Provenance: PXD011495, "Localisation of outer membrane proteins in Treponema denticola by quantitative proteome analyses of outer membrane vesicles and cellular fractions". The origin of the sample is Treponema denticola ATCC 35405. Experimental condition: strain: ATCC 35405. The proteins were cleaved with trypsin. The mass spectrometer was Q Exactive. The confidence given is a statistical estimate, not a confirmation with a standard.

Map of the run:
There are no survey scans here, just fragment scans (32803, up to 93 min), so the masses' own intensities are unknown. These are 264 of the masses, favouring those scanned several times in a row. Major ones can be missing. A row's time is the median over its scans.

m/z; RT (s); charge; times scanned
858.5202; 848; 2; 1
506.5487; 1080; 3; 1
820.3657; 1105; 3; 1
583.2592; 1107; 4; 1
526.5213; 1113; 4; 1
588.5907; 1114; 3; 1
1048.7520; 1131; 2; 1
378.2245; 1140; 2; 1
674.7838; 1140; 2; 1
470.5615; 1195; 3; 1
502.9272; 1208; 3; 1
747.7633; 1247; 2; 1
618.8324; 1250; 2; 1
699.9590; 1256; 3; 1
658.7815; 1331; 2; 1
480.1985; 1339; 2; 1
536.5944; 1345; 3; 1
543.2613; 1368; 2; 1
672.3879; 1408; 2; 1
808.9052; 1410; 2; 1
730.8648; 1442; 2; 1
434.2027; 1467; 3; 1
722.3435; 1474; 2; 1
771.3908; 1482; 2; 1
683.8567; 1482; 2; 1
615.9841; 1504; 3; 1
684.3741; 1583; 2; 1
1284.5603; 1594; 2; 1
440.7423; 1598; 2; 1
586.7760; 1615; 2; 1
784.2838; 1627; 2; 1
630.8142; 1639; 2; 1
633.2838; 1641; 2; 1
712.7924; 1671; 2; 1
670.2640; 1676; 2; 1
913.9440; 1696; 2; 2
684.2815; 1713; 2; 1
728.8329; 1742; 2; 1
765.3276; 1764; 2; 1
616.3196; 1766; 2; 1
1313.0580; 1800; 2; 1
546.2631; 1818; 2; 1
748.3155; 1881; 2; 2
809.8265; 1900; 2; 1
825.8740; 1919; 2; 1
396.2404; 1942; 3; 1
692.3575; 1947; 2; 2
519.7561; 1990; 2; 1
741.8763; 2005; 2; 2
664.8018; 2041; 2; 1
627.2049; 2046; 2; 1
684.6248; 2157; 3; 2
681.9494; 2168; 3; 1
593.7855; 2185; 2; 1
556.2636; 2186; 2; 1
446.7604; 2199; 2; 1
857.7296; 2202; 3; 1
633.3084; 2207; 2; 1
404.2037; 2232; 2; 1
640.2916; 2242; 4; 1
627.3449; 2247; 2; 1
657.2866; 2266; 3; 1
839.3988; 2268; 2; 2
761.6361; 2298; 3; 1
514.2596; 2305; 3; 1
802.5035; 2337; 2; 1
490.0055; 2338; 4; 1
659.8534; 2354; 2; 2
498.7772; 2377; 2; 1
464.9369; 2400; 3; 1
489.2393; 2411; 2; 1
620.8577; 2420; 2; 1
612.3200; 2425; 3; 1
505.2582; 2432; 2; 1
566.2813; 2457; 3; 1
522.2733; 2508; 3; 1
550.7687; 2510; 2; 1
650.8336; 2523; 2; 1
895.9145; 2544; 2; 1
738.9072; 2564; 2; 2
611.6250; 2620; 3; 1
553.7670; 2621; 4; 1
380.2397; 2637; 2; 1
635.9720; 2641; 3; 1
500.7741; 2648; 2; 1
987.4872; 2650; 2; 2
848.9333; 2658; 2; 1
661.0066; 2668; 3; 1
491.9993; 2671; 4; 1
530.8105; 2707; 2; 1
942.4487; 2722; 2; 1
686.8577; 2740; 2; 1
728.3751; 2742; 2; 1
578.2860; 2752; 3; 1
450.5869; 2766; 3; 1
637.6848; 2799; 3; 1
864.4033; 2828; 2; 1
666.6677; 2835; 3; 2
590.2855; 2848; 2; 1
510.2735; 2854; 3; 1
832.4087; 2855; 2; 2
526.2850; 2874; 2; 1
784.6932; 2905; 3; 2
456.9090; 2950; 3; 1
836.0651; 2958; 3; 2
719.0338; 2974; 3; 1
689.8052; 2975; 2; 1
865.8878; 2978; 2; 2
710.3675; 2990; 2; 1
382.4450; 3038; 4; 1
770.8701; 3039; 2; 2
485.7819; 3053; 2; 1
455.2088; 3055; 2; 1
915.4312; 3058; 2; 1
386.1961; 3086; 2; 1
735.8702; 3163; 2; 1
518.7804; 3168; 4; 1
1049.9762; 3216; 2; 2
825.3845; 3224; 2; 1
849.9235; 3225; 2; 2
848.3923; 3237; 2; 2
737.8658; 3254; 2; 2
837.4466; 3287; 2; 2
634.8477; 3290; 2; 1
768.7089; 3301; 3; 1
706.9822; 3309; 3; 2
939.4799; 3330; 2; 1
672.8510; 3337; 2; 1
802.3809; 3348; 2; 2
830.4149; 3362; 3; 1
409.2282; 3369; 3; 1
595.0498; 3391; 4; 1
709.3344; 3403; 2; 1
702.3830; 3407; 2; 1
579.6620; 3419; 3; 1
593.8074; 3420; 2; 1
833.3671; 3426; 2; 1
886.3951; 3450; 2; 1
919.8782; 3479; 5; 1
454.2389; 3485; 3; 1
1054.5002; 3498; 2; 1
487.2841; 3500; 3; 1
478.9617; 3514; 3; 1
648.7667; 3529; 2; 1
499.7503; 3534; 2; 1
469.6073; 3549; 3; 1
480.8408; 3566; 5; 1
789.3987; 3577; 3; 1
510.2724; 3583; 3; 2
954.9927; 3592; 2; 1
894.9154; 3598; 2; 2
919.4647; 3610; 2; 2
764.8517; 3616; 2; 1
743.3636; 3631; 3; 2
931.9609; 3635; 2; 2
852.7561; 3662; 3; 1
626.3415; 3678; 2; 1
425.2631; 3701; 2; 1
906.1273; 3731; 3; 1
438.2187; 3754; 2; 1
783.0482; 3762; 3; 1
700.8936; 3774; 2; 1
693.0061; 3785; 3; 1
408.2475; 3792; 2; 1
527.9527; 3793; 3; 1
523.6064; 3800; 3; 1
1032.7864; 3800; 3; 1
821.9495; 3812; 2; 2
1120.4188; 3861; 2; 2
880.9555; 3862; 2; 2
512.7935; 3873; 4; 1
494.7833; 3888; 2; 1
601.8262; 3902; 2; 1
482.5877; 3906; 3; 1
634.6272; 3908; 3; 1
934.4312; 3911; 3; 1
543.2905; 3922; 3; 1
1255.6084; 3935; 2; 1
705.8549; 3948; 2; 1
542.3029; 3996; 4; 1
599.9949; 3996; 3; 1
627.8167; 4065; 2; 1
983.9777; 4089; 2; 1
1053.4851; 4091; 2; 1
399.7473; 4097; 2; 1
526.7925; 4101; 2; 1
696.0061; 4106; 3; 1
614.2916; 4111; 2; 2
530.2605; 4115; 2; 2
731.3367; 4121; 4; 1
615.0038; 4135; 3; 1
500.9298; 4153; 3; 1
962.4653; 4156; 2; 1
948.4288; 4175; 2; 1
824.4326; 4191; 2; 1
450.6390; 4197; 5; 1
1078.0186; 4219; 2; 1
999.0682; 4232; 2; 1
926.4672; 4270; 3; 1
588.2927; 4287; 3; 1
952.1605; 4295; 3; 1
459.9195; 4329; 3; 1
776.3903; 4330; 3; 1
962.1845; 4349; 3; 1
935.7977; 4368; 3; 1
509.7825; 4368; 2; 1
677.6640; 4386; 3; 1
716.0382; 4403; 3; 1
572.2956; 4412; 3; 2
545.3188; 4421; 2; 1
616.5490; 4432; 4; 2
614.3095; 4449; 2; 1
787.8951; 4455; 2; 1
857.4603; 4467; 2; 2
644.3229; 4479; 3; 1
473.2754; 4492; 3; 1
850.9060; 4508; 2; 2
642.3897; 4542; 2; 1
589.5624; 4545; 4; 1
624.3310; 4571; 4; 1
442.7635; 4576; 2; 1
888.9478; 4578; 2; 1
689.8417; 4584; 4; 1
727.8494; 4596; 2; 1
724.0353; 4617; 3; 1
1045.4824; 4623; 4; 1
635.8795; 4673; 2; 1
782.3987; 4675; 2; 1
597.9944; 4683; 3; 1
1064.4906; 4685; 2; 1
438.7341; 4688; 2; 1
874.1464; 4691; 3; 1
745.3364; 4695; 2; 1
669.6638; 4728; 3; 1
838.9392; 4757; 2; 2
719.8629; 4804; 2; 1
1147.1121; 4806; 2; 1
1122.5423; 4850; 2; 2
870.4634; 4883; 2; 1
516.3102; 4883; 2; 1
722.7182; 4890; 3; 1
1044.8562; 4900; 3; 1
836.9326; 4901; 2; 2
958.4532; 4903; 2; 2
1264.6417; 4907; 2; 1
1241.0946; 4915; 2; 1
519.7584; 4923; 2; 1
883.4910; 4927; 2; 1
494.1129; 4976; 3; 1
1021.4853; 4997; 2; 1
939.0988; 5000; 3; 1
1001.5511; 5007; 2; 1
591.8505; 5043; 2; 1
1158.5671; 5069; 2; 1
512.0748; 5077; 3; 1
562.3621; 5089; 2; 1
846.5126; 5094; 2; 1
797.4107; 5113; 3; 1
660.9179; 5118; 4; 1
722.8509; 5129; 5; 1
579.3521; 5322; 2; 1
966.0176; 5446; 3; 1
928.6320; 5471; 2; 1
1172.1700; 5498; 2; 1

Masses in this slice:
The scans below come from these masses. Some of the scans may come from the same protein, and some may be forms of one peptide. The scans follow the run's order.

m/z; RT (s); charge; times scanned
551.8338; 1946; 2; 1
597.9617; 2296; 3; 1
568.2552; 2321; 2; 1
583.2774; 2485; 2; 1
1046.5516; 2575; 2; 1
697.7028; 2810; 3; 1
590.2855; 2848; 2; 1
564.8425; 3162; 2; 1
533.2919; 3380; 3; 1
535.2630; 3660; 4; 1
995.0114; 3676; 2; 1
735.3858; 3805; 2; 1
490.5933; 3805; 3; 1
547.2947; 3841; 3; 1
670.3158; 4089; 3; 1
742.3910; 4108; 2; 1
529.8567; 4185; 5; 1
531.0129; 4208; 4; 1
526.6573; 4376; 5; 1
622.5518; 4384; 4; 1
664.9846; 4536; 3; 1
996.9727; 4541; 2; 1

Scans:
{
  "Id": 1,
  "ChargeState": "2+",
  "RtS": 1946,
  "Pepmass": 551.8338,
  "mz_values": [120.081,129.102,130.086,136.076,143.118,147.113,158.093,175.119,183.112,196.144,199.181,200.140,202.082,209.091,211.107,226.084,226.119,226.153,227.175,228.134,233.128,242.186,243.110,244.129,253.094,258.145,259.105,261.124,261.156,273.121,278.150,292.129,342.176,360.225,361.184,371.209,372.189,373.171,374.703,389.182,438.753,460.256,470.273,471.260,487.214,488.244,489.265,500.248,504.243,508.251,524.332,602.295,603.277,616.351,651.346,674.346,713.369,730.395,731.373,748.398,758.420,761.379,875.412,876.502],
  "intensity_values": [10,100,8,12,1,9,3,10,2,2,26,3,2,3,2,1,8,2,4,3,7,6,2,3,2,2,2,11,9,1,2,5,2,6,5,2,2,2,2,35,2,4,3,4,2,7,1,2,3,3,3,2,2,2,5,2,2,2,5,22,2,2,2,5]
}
Top hit: LLKPYQVNK - 0.90
Source protein: Ornithine carbamoyltransferase, catabolic (arcB, Q73P70)
Labelled peaks: 129.102 y1-H2O; 130.086 y1-NH3; 136.076 imm(Y); 147.113 y1; 199.181 a2; 227.175 b2; 244.129 y2-NH3; 261.156 y2; 342.176 internal QVN; 360.225 y3; 374.703 y6++; 389.182 internal PYQ; 438.753 y7++; 470.273 b8-NH3++; 471.260 y4-NH3; 602.295 internal PYQVN; 651.346 y5; 731.373 y6-NH3; 748.398 y6; 876.502 y7

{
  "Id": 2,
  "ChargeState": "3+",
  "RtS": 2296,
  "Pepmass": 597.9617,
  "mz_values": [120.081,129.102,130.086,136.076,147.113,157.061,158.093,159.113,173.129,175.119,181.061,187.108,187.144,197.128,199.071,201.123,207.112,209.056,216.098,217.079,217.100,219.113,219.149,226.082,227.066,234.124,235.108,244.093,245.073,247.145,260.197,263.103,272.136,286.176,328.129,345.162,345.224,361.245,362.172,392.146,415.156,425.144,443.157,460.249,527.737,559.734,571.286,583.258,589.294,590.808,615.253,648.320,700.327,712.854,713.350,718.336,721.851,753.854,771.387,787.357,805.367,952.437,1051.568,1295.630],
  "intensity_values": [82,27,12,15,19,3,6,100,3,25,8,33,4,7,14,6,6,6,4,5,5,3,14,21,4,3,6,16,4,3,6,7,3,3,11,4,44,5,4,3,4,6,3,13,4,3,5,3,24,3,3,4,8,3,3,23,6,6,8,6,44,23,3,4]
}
Top hit: SVVFDEAENRM[Oxidation]HTIK - 0.75
Source protein: Ornithine carbamoyltransferase, catabolic (arcB, Q73P70), if the peptide is right
Labelled peaks: 120.081 imm(F); 129.102 y1-H2O; 130.086 y1-NH3; 147.113 y1; 159.113 a2; 187.108 b2; 260.197 y2; 286.176 b3; 361.245 y3; 362.172 internal VFD; 392.146 internal FDE; 721.851 y12-CH4SO++; 753.854 y12++; 1051.568 y9-CH4SO; 1295.630 y11-CH4SO
Probable co-eluting peptide: ENFSEEDGIR, charge 2, m/z 598.27; its peaks: 175.119 y1; 244.093 b2; 345.224 y3; 460.249 y4; 589.294 y5; 718.336 y6; 805.367 y7; 952.437 y8

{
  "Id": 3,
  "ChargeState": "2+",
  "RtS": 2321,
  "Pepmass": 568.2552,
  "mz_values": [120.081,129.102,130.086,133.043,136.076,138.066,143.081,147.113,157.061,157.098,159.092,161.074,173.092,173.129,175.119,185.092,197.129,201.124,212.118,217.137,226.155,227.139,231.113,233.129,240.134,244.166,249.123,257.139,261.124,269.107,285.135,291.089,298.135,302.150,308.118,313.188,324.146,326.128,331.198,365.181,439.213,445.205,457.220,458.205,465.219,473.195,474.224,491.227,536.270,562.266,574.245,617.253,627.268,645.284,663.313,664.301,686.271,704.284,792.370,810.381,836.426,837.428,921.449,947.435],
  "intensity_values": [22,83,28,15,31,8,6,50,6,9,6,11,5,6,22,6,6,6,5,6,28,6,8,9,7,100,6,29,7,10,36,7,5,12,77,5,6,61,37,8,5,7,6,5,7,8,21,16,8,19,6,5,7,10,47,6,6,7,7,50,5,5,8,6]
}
Top hit: GMHFTAC[Carbamidomethyl]SPK - 0.99
Source protein: Ornithine carbamoyltransferase, catabolic (arcB, Q73P70)
Labelled peaks: 120.081 imm(F); 129.102 y1-H2O; 130.086 y1-NH3; 133.043 imm(C(cam)); 147.113 y1; 157.098 internal SP-CO; 161.074 a2; 173.092 internal TA; 185.092 internal SP; 226.155 y2-H2O; 227.139 y2-NH3; 231.113 internal FT-H2O; 244.166 y2; 249.123 internal FT; 257.139 internal HF-CO; 269.107 internal MH; 285.135 internal HF; 298.135 a3; 308.118 b3-H2O; 313.188 y3-H2O; 326.128 b3; 331.198 y3; 445.205 a4; 457.220 internal HFTA; 465.219 y8-H2O++; 473.195 b4; 474.224 y8++; 491.227 y4; 562.266 y5; 574.245 b5; 627.268 b6-H2O; 645.284 b6; 663.313 y6; 792.370 y7-H2O; 810.381 y7; 947.435 y8

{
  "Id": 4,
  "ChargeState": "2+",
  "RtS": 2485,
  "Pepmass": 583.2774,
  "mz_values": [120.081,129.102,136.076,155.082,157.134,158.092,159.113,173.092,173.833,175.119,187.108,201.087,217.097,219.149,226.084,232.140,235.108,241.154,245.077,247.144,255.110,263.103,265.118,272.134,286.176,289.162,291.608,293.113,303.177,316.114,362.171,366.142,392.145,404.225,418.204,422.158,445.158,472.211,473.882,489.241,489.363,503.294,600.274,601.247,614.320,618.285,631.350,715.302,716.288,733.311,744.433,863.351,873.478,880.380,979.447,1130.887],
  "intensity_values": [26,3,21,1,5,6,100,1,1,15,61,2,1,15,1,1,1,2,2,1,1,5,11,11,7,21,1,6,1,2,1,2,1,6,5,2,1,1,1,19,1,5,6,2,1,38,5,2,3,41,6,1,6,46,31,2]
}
Top hit: SVVFDEAENR - 0.99
Source protein: Ornithine carbamoyltransferase, catabolic (arcB, Q73P70)
Labelled peaks: 120.081 imm(F); 158.092 y1-NH3; 159.113 a2; 173.092 internal EA-CO; 175.119 y1; 187.108 b2; 201.087 internal EA; 219.149 internal VF-CO; 235.108 internal FD-CO; 245.077 internal DE; 247.144 internal VF; 263.103 internal FD; 272.134 y2-NH3; 286.176 b3; 289.162 y2; 316.114 internal DEA; 362.171 internal VFD; 392.145 internal FDE; 418.204 y3; 445.158 internal DEAE; 472.211 y4-NH3; 489.241 y4; 600.274 y5-H2O; 618.285 y5; 715.302 y6-H2O; 716.288 y6-NH3; 733.311 y6; 863.351 y7-NH3; 880.380 y7; 979.447 y8

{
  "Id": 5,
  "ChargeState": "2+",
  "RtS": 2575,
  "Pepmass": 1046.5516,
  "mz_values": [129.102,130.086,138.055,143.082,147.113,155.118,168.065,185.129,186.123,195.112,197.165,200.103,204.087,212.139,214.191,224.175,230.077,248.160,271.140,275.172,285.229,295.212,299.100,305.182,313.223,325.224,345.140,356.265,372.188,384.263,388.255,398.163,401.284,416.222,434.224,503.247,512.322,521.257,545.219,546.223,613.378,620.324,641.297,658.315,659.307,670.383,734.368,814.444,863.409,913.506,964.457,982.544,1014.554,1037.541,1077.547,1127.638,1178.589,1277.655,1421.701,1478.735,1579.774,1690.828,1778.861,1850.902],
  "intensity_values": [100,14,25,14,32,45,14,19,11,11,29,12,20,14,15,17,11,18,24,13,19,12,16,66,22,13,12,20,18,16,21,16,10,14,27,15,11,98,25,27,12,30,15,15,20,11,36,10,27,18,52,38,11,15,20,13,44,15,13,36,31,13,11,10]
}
Top hit: KIAAQTGGSVTLTENVSEGTK selected as M+1 - 0.99
Source protein: Ornithine carbamoyltransferase, catabolic (arcB, Q73P70)
Labelled peaks: 129.102 y1-H2O; 130.086 y1-NH3; 143.082 internal AA; 147.113 y1; 185.129 internal IA; 200.103 internal AQ; 214.191 a2; 224.175 b2-H2O; 248.160 y2; 271.140 internal AAQ; 285.229 a3; 295.212 b3-H2O; 305.182 y3; 313.223 b3; 345.140 internal TEN; 356.265 a4; 372.188 internal AAQT; 384.263 b4; 434.224 y4; 503.247 y5-H2O; 512.322 b5; 521.257 y5; 620.324 y6; 670.383 b7; 734.368 y7; 814.444 b9; 863.409 y8; 913.506 b10; 964.457 y9; 1014.554 b11; 1037.541 parent-NH3++; 1077.547 y10; 1127.638 b12; 1178.589 y11; 1277.655 y12; 1421.701 y14; 1478.735 y15; 1579.774 y16; 1690.828 y17-NH3; 1778.861 y18

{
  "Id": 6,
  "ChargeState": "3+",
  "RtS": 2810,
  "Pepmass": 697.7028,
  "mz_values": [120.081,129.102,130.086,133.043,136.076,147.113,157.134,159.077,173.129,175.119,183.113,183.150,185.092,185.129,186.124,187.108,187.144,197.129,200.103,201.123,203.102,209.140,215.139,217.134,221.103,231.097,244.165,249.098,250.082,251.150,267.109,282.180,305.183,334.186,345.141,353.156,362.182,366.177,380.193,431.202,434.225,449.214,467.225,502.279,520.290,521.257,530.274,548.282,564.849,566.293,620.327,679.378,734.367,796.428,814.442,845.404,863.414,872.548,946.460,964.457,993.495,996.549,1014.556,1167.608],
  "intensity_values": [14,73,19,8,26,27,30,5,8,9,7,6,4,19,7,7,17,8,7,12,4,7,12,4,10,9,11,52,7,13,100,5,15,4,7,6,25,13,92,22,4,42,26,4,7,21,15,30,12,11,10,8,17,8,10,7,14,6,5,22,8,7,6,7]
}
Top hit: KIAAQTGGSVTLTENVSEGTK - 0.99
Source protein: Ornithine carbamoyltransferase, catabolic (arcB, Q73P70)
Labelled peaks: 129.102 y1-H2O; 130.086 y1-NH3; 147.113 y1; 305.183 y3; 345.141 internal TEN; 434.225 y4; 521.257 y5; 530.274 y10-H2O++; 620.327 y6; 679.378 b14++; 734.367 y7; 796.428 b9-H2O; 814.442 b9; 845.404 y8-H2O; 863.414 y8; 946.460 y9-H2O; 964.457 y9; 996.549 b11-H2O; 1014.556 b11

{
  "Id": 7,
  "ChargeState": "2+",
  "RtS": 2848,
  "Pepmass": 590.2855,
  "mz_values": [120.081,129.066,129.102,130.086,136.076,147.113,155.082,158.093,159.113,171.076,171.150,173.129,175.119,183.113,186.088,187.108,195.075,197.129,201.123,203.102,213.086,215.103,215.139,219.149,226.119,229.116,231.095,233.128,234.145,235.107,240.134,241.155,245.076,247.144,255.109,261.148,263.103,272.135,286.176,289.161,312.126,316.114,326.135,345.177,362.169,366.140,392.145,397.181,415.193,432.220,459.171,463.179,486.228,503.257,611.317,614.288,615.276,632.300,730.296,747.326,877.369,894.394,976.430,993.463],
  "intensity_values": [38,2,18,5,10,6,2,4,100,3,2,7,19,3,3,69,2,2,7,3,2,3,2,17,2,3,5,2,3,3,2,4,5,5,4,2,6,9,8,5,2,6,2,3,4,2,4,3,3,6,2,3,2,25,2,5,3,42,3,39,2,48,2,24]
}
Against scan 4, the neutral mass is about 14.02 Da heavier. Shared peaks include scan 4's b2, b3, y1 and y2. Moved by the same mass: scan 4's y3 to 432.220, y4 to 503.257, y5 to 632.300, y6 to 747.326, y7 to 894.394.
Top hit: SVVFDEAE[Methyl]NR - 0.90
Source protein: Ornithine carbamoyltransferase, catabolic (arcB, Q73P70)
Labelled peaks: 120.081 imm(F); 158.093 y1-NH3; 159.113 a2; 175.119 y1; 187.108 b2; 215.103 internal AE[Methyl]; 219.149 internal VF-CO; 235.107 internal FD-CO; 245.076 internal DE; 247.144 internal VF; 263.103 internal FD; 272.135 y2-NH3; 286.176 b3; 289.161 y2; 316.114 internal DEA; 362.169 internal VFD; 392.145 internal FDE; 415.193 y3-NH3; 432.220 y3; 459.171 internal DEAE[Methyl]; 463.179 internal FDEA; 486.228 y4-NH3; 503.257 y4; 614.288 y5-H2O; 615.276 y5-NH3; 632.300 y5; 730.296 y6-NH3; 747.326 y6; 877.369 y7-NH3; 894.394 y7; 976.430 y8-NH3; 993.463 y8

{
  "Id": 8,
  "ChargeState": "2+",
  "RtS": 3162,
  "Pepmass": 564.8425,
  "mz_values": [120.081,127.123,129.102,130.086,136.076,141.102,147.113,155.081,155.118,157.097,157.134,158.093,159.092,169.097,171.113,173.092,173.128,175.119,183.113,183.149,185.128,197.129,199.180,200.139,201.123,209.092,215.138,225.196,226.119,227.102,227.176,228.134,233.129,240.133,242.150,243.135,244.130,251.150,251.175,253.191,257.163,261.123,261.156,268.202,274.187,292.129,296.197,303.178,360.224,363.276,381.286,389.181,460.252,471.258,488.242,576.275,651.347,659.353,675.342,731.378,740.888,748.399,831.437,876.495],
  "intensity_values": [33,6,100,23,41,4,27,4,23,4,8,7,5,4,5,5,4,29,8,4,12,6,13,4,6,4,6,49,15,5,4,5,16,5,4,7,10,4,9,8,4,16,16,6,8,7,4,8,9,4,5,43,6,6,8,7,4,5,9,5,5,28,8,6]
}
Against scan 1, this peptide measures about 26.02 Da heavier. Recurring here: that scan's y1, y2, y3, y5, y6 and y7. Moved by the same mass: scan 1's b2 to 253.191.
Top hit: [Delta:H(2)C(2)]-LLKPYQVNK - 0.85
Source protein: Ornithine carbamoyltransferase, catabolic (arcB, Q73P70)
Labelled peaks: 129.102 y1-H2O; 130.086 y1-NH3; 136.076 imm(Y); 147.113 y1; 225.196 a2; 244.130 y2-NH3; 253.191 b2; 261.156 y2; 360.224 y3; 363.276 b3-H2O; 381.286 b3; 389.181 internal PYQ; 471.258 y4-NH3; 651.347 y5; 731.378 y6-NH3; 748.399 y6; 876.495 y7

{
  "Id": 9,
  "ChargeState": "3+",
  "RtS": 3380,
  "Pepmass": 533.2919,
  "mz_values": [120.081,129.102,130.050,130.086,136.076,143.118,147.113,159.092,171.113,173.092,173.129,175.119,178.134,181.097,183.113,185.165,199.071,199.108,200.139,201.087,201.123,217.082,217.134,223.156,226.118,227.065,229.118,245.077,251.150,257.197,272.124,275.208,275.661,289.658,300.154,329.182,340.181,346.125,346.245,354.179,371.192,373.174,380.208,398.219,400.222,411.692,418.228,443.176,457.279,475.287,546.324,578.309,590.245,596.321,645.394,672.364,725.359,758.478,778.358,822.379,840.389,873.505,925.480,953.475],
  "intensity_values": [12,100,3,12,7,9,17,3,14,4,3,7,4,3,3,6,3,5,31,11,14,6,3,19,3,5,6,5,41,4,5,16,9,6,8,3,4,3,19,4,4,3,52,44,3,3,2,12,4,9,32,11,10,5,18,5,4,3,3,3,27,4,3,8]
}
Top hit: HLFPTEDLVAEAKK - 0.99
Source protein: Ornithine carbamoyltransferase, catabolic (arcB, Q73P70)
Labelled peaks: 120.081 imm(F); 129.102 y1-H2O; 130.086 y1-NH3; 143.118 internal VA-CO; 147.113 y1; 171.113 internal VA; 173.092 internal AE-CO; 181.097 internal PT-H2O; 199.108 internal PT; 200.139 internal AK; 201.087 internal AE; 201.123 internal DL-CO; 217.082 internal ED-CO; 223.156 a2; 227.065 internal ED-H2O; 229.118 internal DL; 245.077 internal ED; 251.150 b2; 257.197 y2-H2O; 272.124 internal AEA; 275.208 y2; 289.658 b5-H2O++; 300.154 internal VAE; 329.182 internal EAK; 346.125 internal TED; 346.245 y3; 354.179 b6-H2O++; 371.192 internal VAEA; 380.208 b3-H2O; 398.219 b3; 400.222 internal AEAK; 411.692 b7-H2O++; 443.176 internal PTED; 457.279 y4-H2O; 475.287 y4; 546.324 y5; 578.309 b5-H2O; 596.321 b5; 645.394 y6; 725.359 b6; 758.478 y7; 822.379 b7-H2O; 840.389 b7; 873.505 y8; 925.480 a8; 953.475 b8

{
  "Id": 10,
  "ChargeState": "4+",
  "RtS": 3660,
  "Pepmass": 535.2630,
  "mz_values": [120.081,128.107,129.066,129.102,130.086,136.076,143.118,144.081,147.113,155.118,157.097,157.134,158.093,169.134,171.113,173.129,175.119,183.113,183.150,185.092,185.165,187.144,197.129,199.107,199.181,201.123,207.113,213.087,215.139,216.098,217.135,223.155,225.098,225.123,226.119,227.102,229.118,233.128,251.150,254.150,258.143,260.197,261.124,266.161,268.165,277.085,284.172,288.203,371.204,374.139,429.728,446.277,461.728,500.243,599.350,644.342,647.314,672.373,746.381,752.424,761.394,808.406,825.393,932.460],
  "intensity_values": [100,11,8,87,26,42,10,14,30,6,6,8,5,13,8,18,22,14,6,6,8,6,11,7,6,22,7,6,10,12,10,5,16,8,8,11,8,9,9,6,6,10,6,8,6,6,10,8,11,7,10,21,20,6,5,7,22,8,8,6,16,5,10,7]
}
Top hit: KFGLPEM[Oxidation]EVTNEVFESHK selected as M+1 - 0.90
Source protein: Ornithine carbamoyltransferase, catabolic (arcB, Q73P70)
Labelled peaks: 120.081 imm(F); 129.102 y1-H2O; 130.086 y1-NH3; 147.113 y1; 158.093 b3-H2O++; 266.161 y2-H2O; 268.165 internal GLP; 284.172 y2; 371.204 y3; 374.139 internal PEM[Oxidation]; 446.277 b4; 500.243 y4; 647.314 y5; 672.373 b6; 746.381 y6

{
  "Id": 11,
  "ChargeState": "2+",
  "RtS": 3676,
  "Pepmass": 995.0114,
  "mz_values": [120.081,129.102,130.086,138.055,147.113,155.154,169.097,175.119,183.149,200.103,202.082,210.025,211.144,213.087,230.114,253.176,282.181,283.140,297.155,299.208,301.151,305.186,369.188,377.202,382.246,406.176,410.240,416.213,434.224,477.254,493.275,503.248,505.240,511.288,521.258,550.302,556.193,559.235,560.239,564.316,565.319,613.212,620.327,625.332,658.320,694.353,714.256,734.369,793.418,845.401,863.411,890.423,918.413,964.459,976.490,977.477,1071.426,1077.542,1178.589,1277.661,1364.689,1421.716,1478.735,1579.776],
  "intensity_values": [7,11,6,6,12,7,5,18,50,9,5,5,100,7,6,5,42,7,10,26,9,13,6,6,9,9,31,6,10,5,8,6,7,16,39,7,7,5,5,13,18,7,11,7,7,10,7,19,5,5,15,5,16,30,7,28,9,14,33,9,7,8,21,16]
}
Relative to scan 6, the neutral mass is about 102.08 Da lighter. The peaks in common include scan 6's y1, y3, y4, y5, y6, y7, y8 and y9.
Top hit: [Delta:H(2)C(2)]-IAAQTGGSVTLTENVSEGTK - 0.85
Source protein: Ornithine carbamoyltransferase, catabolic (arcB, Q73P70)
Labelled peaks: 129.102 y1-H2O; 130.086 y1-NH3; 147.113 y1; 183.149 a2; 200.103 internal AQ; 202.082 internal GGS; 211.144 b2; 230.114 internal QT; 282.181 b3; 283.140 internal AQT-H2O; 301.151 internal AQT; 305.186 y3; 382.246 a4; 410.240 b4; 416.213 y4-H2O; 434.224 y4; 493.275 b5-H2O; 503.248 y5-H2O; 511.288 b5; 521.258 y5; 550.302 b6-H2O; 620.327 y6; 625.332 b7; 694.353 b8-H2O; 734.369 y7; 793.418 b9-H2O; 845.401 y8-H2O; 863.411 y8; 964.459 y9; 1077.542 y10; 1178.589 y11; 1277.661 y12; 1364.689 y13; 1421.716 y14; 1478.735 y15; 1579.776 y16

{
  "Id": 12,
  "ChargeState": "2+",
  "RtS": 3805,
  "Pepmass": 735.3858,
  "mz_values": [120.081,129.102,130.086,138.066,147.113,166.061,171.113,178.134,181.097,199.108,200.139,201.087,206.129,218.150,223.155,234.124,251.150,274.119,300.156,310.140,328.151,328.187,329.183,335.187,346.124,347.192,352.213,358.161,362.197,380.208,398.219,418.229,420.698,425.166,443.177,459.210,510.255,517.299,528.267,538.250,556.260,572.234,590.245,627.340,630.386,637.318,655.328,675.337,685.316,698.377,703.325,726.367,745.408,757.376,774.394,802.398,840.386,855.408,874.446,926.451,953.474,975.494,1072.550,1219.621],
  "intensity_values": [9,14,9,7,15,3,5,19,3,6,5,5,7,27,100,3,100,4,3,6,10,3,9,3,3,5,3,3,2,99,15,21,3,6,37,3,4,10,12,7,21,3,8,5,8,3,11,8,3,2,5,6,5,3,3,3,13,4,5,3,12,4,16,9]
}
Compared with scan 9, this peptide measures about 128.10 Da lighter. Shared peaks include that scan's b2, b3, b7, b8 and y1. Shifted by that mass: scan 9's y3 to 218.150 (y2 here), y4 to 347.192 (y3 here), y5 to 418.229 (y4 here), y6 to 517.299 (y5 here), y7 to 630.386 (y6 here).
Top hit: HLFPTEDLVAEAK - 0.99
Source protein: Ornithine carbamoyltransferase, catabolic (arcB, Q73P70)
Labelled peaks: 120.081 imm(F); 129.102 y1-H2O; 130.086 y1-NH3; 147.113 y1; 171.113 internal VA; 181.097 internal PT-H2O; 199.108 internal PT; 200.139 y2-H2O; 201.087 internal AE; 218.150 y2; 223.155 a2; 251.150 b2; 300.156 internal VAE; 310.140 internal PTE-H2O; 328.151 internal PTE; 328.187 internal DLV; 329.183 y3-H2O; 346.124 internal TED; 347.192 y3; 358.161 internal EDL; 380.208 b3-H2O; 398.219 b3; 418.229 y4; 420.698 b7++; 443.177 internal PTED; 459.210 internal TEDL; 517.299 y5; 528.267 y10-NH3++; 556.260 internal PTEDL; 630.386 y6; 655.328 internal PTEDLV; 745.408 y7; 840.386 b7; 874.446 y8; 953.474 b8; 975.494 y9; 1072.550 y10; 1219.621 y11

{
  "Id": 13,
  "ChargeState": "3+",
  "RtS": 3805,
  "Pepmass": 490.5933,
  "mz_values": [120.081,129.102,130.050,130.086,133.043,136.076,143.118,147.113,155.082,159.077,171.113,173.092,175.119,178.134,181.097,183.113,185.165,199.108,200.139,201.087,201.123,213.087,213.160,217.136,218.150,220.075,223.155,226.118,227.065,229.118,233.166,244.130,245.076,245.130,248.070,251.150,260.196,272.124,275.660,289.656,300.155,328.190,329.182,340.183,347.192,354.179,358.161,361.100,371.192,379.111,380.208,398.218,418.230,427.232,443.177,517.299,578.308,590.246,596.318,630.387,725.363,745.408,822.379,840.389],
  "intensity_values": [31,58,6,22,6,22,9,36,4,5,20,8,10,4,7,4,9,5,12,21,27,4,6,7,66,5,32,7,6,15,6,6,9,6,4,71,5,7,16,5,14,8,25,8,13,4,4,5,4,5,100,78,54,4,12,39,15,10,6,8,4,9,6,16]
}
The same neutral mass as scan 12, in a different charge state and at about the same time. Shared peaks include scan 12's b7, y1, y2, y3, y4, y5, y6 and y7.
Top hit: HLFPTEDLVAEAK - 0.99
Source protein: Ornithine carbamoyltransferase, catabolic (arcB, Q73P70)
Labelled peaks: 120.081 imm(F); 129.102 y1-H2O; 130.086 y1-NH3; 143.118 internal VA-CO; 147.113 y1; 171.113 internal VA; 173.092 internal AE-CO; 181.097 internal PT-H2O; 185.165 internal LV-CO; 199.108 internal PT; 200.139 y2-H2O; 201.087 internal AE; 201.123 y2-NH3; 213.160 internal LV; 218.150 y2; 223.155 a2; 227.065 internal ED-H2O; 229.118 internal DL; 245.076 internal ED; 245.130 internal FP; 251.150 b2; 272.124 internal AEA; 289.656 b5-H2O++; 300.155 internal VAE; 329.182 y3-H2O; 347.192 y3; 354.179 b6-H2O++; 358.161 internal EDL; 371.192 internal VAEA; 380.208 b3-H2O; 398.218 b3; 418.230 y4; 443.177 internal PTED; 517.299 y5; 578.308 b5-H2O; 596.318 b5; 630.387 y6; 725.363 b6; 745.408 y7; 822.379 b7-H2O; 840.389 b7

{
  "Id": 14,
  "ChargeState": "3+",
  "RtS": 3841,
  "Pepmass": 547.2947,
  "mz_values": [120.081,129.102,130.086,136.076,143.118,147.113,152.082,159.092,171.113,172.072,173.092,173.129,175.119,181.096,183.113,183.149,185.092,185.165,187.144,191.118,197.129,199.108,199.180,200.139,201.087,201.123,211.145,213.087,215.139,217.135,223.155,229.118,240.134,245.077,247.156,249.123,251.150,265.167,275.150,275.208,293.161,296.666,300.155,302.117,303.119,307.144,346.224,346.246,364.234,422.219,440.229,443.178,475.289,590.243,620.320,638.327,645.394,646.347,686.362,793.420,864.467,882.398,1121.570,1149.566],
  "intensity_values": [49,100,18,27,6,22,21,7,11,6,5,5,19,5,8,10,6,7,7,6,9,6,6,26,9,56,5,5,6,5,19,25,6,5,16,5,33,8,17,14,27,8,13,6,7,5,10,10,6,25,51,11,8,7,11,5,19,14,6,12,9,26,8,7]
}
Against scan 9, this peptide measures about 42.01 Da heavier. Shared peaks include scan 9's y1, y2, y3, y4 and y6. Shifted by that mass: that scan's b2 to 293.161, b3 to 440.229, b5 to 638.327, b7 to 882.398.
Top hit: [Acetyl]-HLFPTEDLVAEAKK - 0.80
Source protein: Ornithine carbamoyltransferase, catabolic (arcB, Q73P70), if the peptide is right
Labelled peaks: 120.081 imm(F); 129.102 y1-H2O; 130.086 y1-NH3; 147.113 y1; 152.082 a1; 265.167 a2; 275.150 b2-H2O; 275.208 y2; 293.161 b2; 300.155 internal VAE; 346.246 y3; 422.219 b3-H2O; 440.229 b3; 443.178 internal PTED; 475.289 y4; 620.320 b5-H2O; 638.327 b5; 645.394 y6; 882.398 b7

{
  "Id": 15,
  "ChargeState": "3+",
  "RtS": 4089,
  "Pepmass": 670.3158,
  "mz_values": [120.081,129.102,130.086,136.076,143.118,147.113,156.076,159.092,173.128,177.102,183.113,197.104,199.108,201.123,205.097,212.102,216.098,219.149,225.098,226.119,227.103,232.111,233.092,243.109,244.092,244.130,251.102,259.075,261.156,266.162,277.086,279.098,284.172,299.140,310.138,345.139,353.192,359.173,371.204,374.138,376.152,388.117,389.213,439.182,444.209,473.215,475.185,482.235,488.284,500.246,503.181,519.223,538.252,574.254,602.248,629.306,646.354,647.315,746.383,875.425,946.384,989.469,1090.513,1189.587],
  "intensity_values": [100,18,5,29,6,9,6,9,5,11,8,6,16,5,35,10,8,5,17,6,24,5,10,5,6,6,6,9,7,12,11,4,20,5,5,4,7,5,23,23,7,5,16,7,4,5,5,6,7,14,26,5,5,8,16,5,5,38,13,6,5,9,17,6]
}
Top hit: FGLPEM[Oxidation]EVTNEVFESHK - 0.99
Source protein: Ornithine carbamoyltransferase, catabolic (arcB, Q73P70)
Labelled peaks: 120.081 imm(F); 129.102 y1-H2O; 130.086 y1-NH3; 147.113 y1; 173.128 internal VT-CO; 177.102 a2; 183.113 internal VT-H2O; 197.104 internal SH-CO; 199.108 internal PE-CO; 201.123 internal VT; 205.097 b2; 216.098 internal TN; 225.098 internal SH; 227.103 internal PE; 244.092 internal NE; 259.075 internal EM[Oxidation]-H2O; 266.162 y2-H2O; 277.086 internal EM[Oxidation]; 284.172 y2; 345.139 internal TNE; 353.192 y3-H2O; 371.204 y3; 374.138 internal PEM[Oxidation]; 376.152 internal M[Oxidation]EV; 444.209 internal EVTN; 482.235 y4-H2O; 500.246 y4; 503.181 internal PEM[Oxidation]E; 602.248 internal PEM[Oxidation]EV; 629.306 y5-H2O; 647.315 y5; 746.383 y6; 875.425 y7; 989.469 y8; 1090.513 y9; 1189.587 y10

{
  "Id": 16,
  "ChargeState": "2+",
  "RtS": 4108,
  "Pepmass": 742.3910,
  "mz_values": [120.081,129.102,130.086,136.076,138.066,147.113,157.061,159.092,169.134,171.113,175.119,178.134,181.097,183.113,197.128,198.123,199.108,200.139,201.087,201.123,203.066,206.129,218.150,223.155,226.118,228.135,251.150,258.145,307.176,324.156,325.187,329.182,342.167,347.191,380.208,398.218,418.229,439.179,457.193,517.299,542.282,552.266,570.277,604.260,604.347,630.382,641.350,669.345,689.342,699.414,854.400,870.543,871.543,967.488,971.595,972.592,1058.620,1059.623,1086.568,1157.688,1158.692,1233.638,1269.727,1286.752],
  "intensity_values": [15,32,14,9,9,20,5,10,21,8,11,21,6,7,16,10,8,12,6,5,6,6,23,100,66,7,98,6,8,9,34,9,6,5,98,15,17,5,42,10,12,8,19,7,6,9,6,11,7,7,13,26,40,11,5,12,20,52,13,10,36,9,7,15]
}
Against scan 13, the neutral mass is about 14.01 Da heavier. Recurring here: that scan's b2, b3, y1, y2, y3, y4, y5 and y6. Moved by the same mass: that scan's b7 to 854.400.
Top hit: HLFPTE[Methyl]DLVAEAK - 0.85
Source protein: Ornithine carbamoyltransferase, catabolic (arcB, Q73P70)
Labelled peaks: 120.081 imm(F); 129.102 y1-H2O; 130.086 y1-NH3; 147.113 y1; 171.113 internal VA; 181.097 internal PT-H2O; 199.108 internal PT; 200.139 y2-H2O; 201.087 internal AE; 201.123 y2-NH3; 218.150 y2; 223.155 a2; 251.150 b2; 324.156 internal PTE[Methyl]-H2O; 329.182 y3-H2O; 342.167 internal PTE[Methyl]; 347.191 y3; 380.208 b3-H2O; 398.218 b3; 418.229 y4; 457.193 internal PTE[Methyl]D; 517.299 y5; 570.277 internal PTE[Methyl]DL; 630.382 y6; 669.345 b12++; 854.400 b7; 967.488 b8; 1086.568 y10; 1233.638 y11

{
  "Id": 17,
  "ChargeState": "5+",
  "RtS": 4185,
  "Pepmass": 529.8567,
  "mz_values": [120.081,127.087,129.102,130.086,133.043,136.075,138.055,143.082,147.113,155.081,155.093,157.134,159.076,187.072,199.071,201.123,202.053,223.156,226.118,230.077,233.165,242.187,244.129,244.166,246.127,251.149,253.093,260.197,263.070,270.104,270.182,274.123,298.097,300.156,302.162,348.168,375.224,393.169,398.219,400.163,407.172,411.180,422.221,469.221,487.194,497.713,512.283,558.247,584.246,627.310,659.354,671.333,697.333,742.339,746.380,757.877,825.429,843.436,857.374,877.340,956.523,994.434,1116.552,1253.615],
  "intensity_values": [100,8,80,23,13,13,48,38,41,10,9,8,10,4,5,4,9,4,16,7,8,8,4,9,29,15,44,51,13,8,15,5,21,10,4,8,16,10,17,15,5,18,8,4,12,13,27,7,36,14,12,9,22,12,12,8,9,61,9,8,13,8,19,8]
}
Top hit: AAM[Oxidation]DNADKDAIFLHC[Carbamidomethyl]LPSFHDLK - 0.99
Source protein: Ornithine carbamoyltransferase, catabolic (arcB, Q73P70)
Labelled peaks: 120.081 imm(F); 129.102 y1-H2O; 130.086 y1-NH3; 133.043 imm(C(cam)); 143.082 b2; 147.113 y1; 159.076 internal AD-CO; 187.072 internal AD; 223.156 internal LH-CO; 226.118 b3-CH4SO; 230.077 internal DN; 242.187 y2-H2O; 244.129 internal DK; 246.127 internal C[Carbamidomethyl]L-CO; 251.149 internal LH; 253.093 internal HD; 260.197 y2; 263.070 internal M[Oxidation]D; 270.104 internal HC[Carbamidomethyl]-CO; 274.123 internal C[Carbamidomethyl]L; 298.097 internal HC[Carbamidomethyl]; 300.156 internal DAI; 375.224 y3; 398.219 internal FLH; 400.163 internal FHD; 411.180 internal LHC[Carbamidomethyl]; 422.221 y7++; 469.221 internal PSFH; 487.194 internal SFHD; 512.283 y4; 558.247 internal FLHC[Carbamidomethyl]; 584.246 internal PSFHD; 627.310 y10++; 659.354 y5; 697.333 internal PSFHDL; 746.380 y6; 825.429 y7-H2O; 843.436 y7; 956.523 y8; 1116.552 y9; 1253.615 y10

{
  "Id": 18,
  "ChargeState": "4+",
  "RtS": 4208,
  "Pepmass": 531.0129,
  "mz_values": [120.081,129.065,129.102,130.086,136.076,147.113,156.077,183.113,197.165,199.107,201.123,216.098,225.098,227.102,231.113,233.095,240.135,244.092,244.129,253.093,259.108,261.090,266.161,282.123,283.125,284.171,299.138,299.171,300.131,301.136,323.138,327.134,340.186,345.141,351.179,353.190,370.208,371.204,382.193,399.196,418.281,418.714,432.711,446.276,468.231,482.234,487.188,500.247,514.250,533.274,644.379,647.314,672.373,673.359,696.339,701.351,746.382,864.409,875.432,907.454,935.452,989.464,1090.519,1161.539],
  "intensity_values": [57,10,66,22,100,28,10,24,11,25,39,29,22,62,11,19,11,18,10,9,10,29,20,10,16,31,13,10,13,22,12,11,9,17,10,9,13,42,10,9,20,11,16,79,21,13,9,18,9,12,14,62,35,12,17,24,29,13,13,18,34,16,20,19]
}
Relative to scan 15, the neutral mass is about 112.10 Da heavier. The peaks in common include scan 15's y2, y3, y4, y5, y6, y7, y8 and y9.
Top hit: KFGLPEMEVTNEVFESHK - 0.99
Source protein: Ornithine carbamoyltransferase, catabolic (arcB, Q73P70)
Labelled peaks: 120.081 imm(F); 129.102 y1-H2O; 130.086 y1-NH3; 147.113 y1; 266.161 y2-H2O; 284.171 y2; 340.186 internal LPE; 345.141 internal TNE; 353.190 y3-H2O; 371.204 y3; 418.281 a4; 446.276 b4; 482.234 y4-H2O; 487.188 internal PEME; 500.247 y4; 644.379 a6; 647.314 y5; 672.373 b6; 746.382 y6; 875.432 y7; 989.464 y8; 1090.519 y9

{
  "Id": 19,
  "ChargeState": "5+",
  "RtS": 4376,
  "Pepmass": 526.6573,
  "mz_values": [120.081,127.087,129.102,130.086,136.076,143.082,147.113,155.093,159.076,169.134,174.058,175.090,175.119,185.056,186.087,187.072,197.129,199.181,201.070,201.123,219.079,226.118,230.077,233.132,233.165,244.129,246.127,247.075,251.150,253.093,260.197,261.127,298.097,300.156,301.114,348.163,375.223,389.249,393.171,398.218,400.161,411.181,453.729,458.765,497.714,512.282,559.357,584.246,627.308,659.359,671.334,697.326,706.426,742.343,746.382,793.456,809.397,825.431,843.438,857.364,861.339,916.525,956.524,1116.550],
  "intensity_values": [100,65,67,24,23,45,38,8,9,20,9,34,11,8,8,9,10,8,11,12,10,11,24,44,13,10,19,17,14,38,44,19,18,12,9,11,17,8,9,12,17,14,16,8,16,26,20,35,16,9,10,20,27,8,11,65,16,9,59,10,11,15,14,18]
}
Against scan 17, this peptide measures about 16.00 Da lighter. The peaks in common include scan 17's y2, y3, y4, y6, y7, y8, y9 and y10++.
Top hit: AAMDNADKDAIFLHC[Carbamidomethyl]LPSFHDLK - 0.99
Source protein: Ornithine carbamoyltransferase, catabolic (arcB, Q73P70)
Labelled peaks: 120.081 imm(F); 129.102 y1-H2O; 130.086 y1-NH3; 143.082 b2; 147.113 y1; 246.127 a3; 260.197 y2; 300.156 internal DAI; 301.114 internal DNA; 375.223 y3; 398.218 internal FLH; 400.161 internal FHD; 411.181 internal LHC[Carbamidomethyl]; 512.282 y4; 584.246 internal PSFHD; 627.308 y10++; 697.326 internal PSFHDL; 746.382 y6; 825.431 y7-H2O; 843.438 y7; 956.524 y8; 1116.550 y9

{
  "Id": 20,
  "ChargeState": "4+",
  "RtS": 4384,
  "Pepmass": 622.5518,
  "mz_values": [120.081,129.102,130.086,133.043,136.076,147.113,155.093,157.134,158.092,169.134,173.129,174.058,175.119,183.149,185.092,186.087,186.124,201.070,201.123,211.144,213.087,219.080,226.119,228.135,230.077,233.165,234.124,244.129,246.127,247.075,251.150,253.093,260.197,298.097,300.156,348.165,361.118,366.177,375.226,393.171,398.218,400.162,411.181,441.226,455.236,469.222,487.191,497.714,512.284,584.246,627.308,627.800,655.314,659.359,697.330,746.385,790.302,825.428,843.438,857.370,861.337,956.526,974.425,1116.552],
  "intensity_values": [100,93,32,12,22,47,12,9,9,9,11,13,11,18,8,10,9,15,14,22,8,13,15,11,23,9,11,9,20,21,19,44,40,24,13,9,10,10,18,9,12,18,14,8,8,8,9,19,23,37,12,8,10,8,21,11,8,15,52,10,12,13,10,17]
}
Against scan 19, the neutral mass is about 142.07 Da lighter. The peaks in common include that scan's y2, y3, y4, y6, y7, y8, y9 and y10++.
Top hit: MDNADKDAIFLHC[Carbamidomethyl]LPSFHDLK - 0.99
Source protein: Ornithine carbamoyltransferase, catabolic (arcB, Q73P70)
Labelled peaks: 120.081 imm(F); 129.102 y1-H2O; 130.086 y1-NH3; 133.043 imm(C(cam)); 147.113 y1; 219.080 a2; 247.075 b2; 260.197 y2; 300.156 internal DAI; 361.118 b3; 366.177 internal HDL; 375.226 y3; 398.218 internal FLH; 400.162 internal FHD; 411.181 internal LHC[Carbamidomethyl]; 469.222 internal PSFH; 487.191 internal SFHD; 512.284 y4; 584.246 internal PSFHD; 627.308 y10++; 659.359 y5; 697.330 internal PSFHDL; 746.385 y6; 790.302 b7; 825.428 y7-H2O; 843.438 y7; 861.337 b8; 956.526 y8; 974.425 b9; 1116.552 y9

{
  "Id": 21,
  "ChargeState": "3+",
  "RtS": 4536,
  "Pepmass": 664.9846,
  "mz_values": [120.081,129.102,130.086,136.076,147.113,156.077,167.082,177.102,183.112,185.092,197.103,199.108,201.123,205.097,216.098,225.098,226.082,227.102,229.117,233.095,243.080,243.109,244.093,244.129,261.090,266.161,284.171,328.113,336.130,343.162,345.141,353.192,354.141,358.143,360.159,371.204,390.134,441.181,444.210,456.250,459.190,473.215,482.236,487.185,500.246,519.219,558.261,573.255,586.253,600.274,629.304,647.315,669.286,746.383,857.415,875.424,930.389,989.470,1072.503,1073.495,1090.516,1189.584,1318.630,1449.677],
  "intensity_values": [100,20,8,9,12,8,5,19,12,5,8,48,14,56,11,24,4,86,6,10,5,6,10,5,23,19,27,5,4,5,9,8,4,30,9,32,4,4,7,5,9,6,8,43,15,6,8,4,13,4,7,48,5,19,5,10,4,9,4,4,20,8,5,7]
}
Compared with scan 15, the neutral mass is about 15.99 Da lighter. The peaks in common include scan 15's y3, y4, y5, y6, y7, y8, y9 and y10.
Top hit: FGLPEMEVTNEVFESHK - 0.99
Source protein: Ornithine carbamoyltransferase, catabolic (arcB, Q73P70)
Labelled peaks: 120.081 imm(F); 129.102 y1-H2O; 130.086 y1-NH3; 147.113 y1; 177.102 a2; 183.112 internal VT-H2O; 197.103 internal SH-CO; 199.108 internal PE-CO; 201.123 internal VT; 205.097 b2; 216.098 internal TN; 225.098 internal SH; 226.082 internal NE-H2O; 227.102 internal PE; 229.117 internal EV; 233.095 internal EM-CO; 243.080 internal EM-H2O; 244.093 internal NE; 261.090 internal EM; 266.161 y2-H2O; 284.171 y2; 336.130 internal ESH-H2O; 343.162 internal NEV; 345.141 internal TNE; 353.192 y3-H2O; 354.141 internal ESH; 358.143 internal PEM; 360.159 internal MEV; 371.204 y3; 390.134 internal EME; 444.210 internal EVTN; 482.236 y4-H2O; 487.185 internal PEME; 500.246 y4; 586.253 internal PEMEV; 629.304 y5-H2O; 647.315 y5; 746.383 y6; 857.415 y7-H2O; 875.424 y7; 989.470 y8; 1072.503 y9-H2O; 1073.495 y9-NH3; 1090.516 y9; 1189.584 y10; 1318.630 y11; 1449.677 y12

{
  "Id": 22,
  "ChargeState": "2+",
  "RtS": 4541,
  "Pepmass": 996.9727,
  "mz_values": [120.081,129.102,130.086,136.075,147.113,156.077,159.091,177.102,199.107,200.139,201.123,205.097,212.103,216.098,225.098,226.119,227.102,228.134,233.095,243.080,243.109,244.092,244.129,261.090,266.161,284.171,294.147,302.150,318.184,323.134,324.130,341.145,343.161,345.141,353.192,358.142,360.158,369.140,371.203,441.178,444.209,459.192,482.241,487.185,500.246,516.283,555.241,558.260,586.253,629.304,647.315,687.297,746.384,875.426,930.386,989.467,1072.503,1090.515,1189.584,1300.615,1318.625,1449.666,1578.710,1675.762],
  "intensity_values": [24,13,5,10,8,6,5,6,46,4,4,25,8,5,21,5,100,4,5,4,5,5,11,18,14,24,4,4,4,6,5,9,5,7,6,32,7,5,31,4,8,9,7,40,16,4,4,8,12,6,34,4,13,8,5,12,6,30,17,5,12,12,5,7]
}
The same neutral mass as scan 21, at another charge and at about the same time. Shared peaks include scan 21's y5, y6, y7, y8, y9, y10, y11 and y12.
Top hit: FGLPEMEVTNEVFESHK - 0.99
Source protein: Ornithine carbamoyltransferase, catabolic (arcB, Q73P70)
Labelled peaks: 120.081 imm(F); 129.102 y1-H2O; 130.086 y1-NH3; 147.113 y1; 177.102 a2; 199.107 internal PE-CO; 201.123 internal VT; 205.097 b2; 216.098 internal TN; 225.098 internal SH; 227.102 internal PE; 233.095 internal EM-CO; 243.080 internal EM-H2O; 244.092 internal NE; 261.090 internal EM; 266.161 y2-H2O; 284.171 y2; 318.184 b3; 343.161 internal NEV; 345.141 internal TNE; 353.192 y3-H2O; 358.142 internal PEM; 360.158 internal MEV; 371.203 y3; 444.209 internal EVTN; 487.185 internal PEME; 500.246 y4; 586.253 internal PEMEV; 629.304 y5-H2O; 647.315 y5; 687.297 internal PEMEVT; 746.384 y6; 875.426 y7; 989.467 y8; 1072.503 y9-H2O; 1090.515 y9; 1189.584 y10; 1300.615 y11-H2O; 1318.625 y11; 1449.666 y12; 1578.710 y13; 1675.762 y14

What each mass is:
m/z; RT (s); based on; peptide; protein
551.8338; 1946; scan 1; LLKPYQVNK; arcB
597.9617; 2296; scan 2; SVVFDEAENRM[Oxidation]HTIK (uncertain); arcB, if the peptide is right
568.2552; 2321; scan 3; GMHFTAC[Carbamidomethyl]SPK; arcB
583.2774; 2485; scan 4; SVVFDEAENR; arcB
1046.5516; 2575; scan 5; KIAAQTGGSVTLTENVSEGTK selected as M+1; arcB
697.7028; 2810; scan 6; KIAAQTGGSVTLTENVSEGTK; arcB
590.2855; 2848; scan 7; SVVFDEAE[Methyl]NR; arcB
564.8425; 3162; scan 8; [Delta:H(2)C(2)]-LLKPYQVNK; arcB
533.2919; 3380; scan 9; HLFPTEDLVAEAKK; arcB
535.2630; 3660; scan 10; KFGLPEM[Oxidation]EVTNEVFESHK selected as M+1; arcB
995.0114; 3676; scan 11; [Delta:H(2)C(2)]-IAAQTGGSVTLTENVSEGTK; arcB
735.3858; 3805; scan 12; HLFPTEDLVAEAK; arcB
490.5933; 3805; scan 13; HLFPTEDLVAEAK; arcB
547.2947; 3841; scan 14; [Acetyl]-HLFPTEDLVAEAKK (uncertain); arcB, if the peptide is right
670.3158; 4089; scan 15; FGLPEM[Oxidation]EVTNEVFESHK; arcB
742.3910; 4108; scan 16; HLFPTE[Methyl]DLVAEAK; arcB
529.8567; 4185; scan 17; AAM[Oxidation]DNADKDAIFLHC[Carbamidomethyl]LPSFHDLK; arcB
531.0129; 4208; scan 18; KFGLPEMEVTNEVFESHK; arcB
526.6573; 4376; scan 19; AAMDNADKDAIFLHC[Carbamidomethyl]LPSFHDLK; arcB
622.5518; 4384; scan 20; MDNADKDAIFLHC[Carbamidomethyl]LPSFHDLK; arcB
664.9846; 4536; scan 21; FGLPEMEVTNEVFESHK; arcB
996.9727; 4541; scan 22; FGLPEMEVTNEVFESHK; arcB

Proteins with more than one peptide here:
- Scans 1, 3, 4, 5, 6, 7, 8, 9, 10, 11, 12, 13, 15, 16, 17, 18, 19, 20, 21 and 22: 11 peptides of Ornithine carbamoyltransferase, catabolic (arcB, Q73P70). These scans cover residues 188-231, 257-288 and 298-325 of its 338 residues. Scans 2 and 14 may belong here too.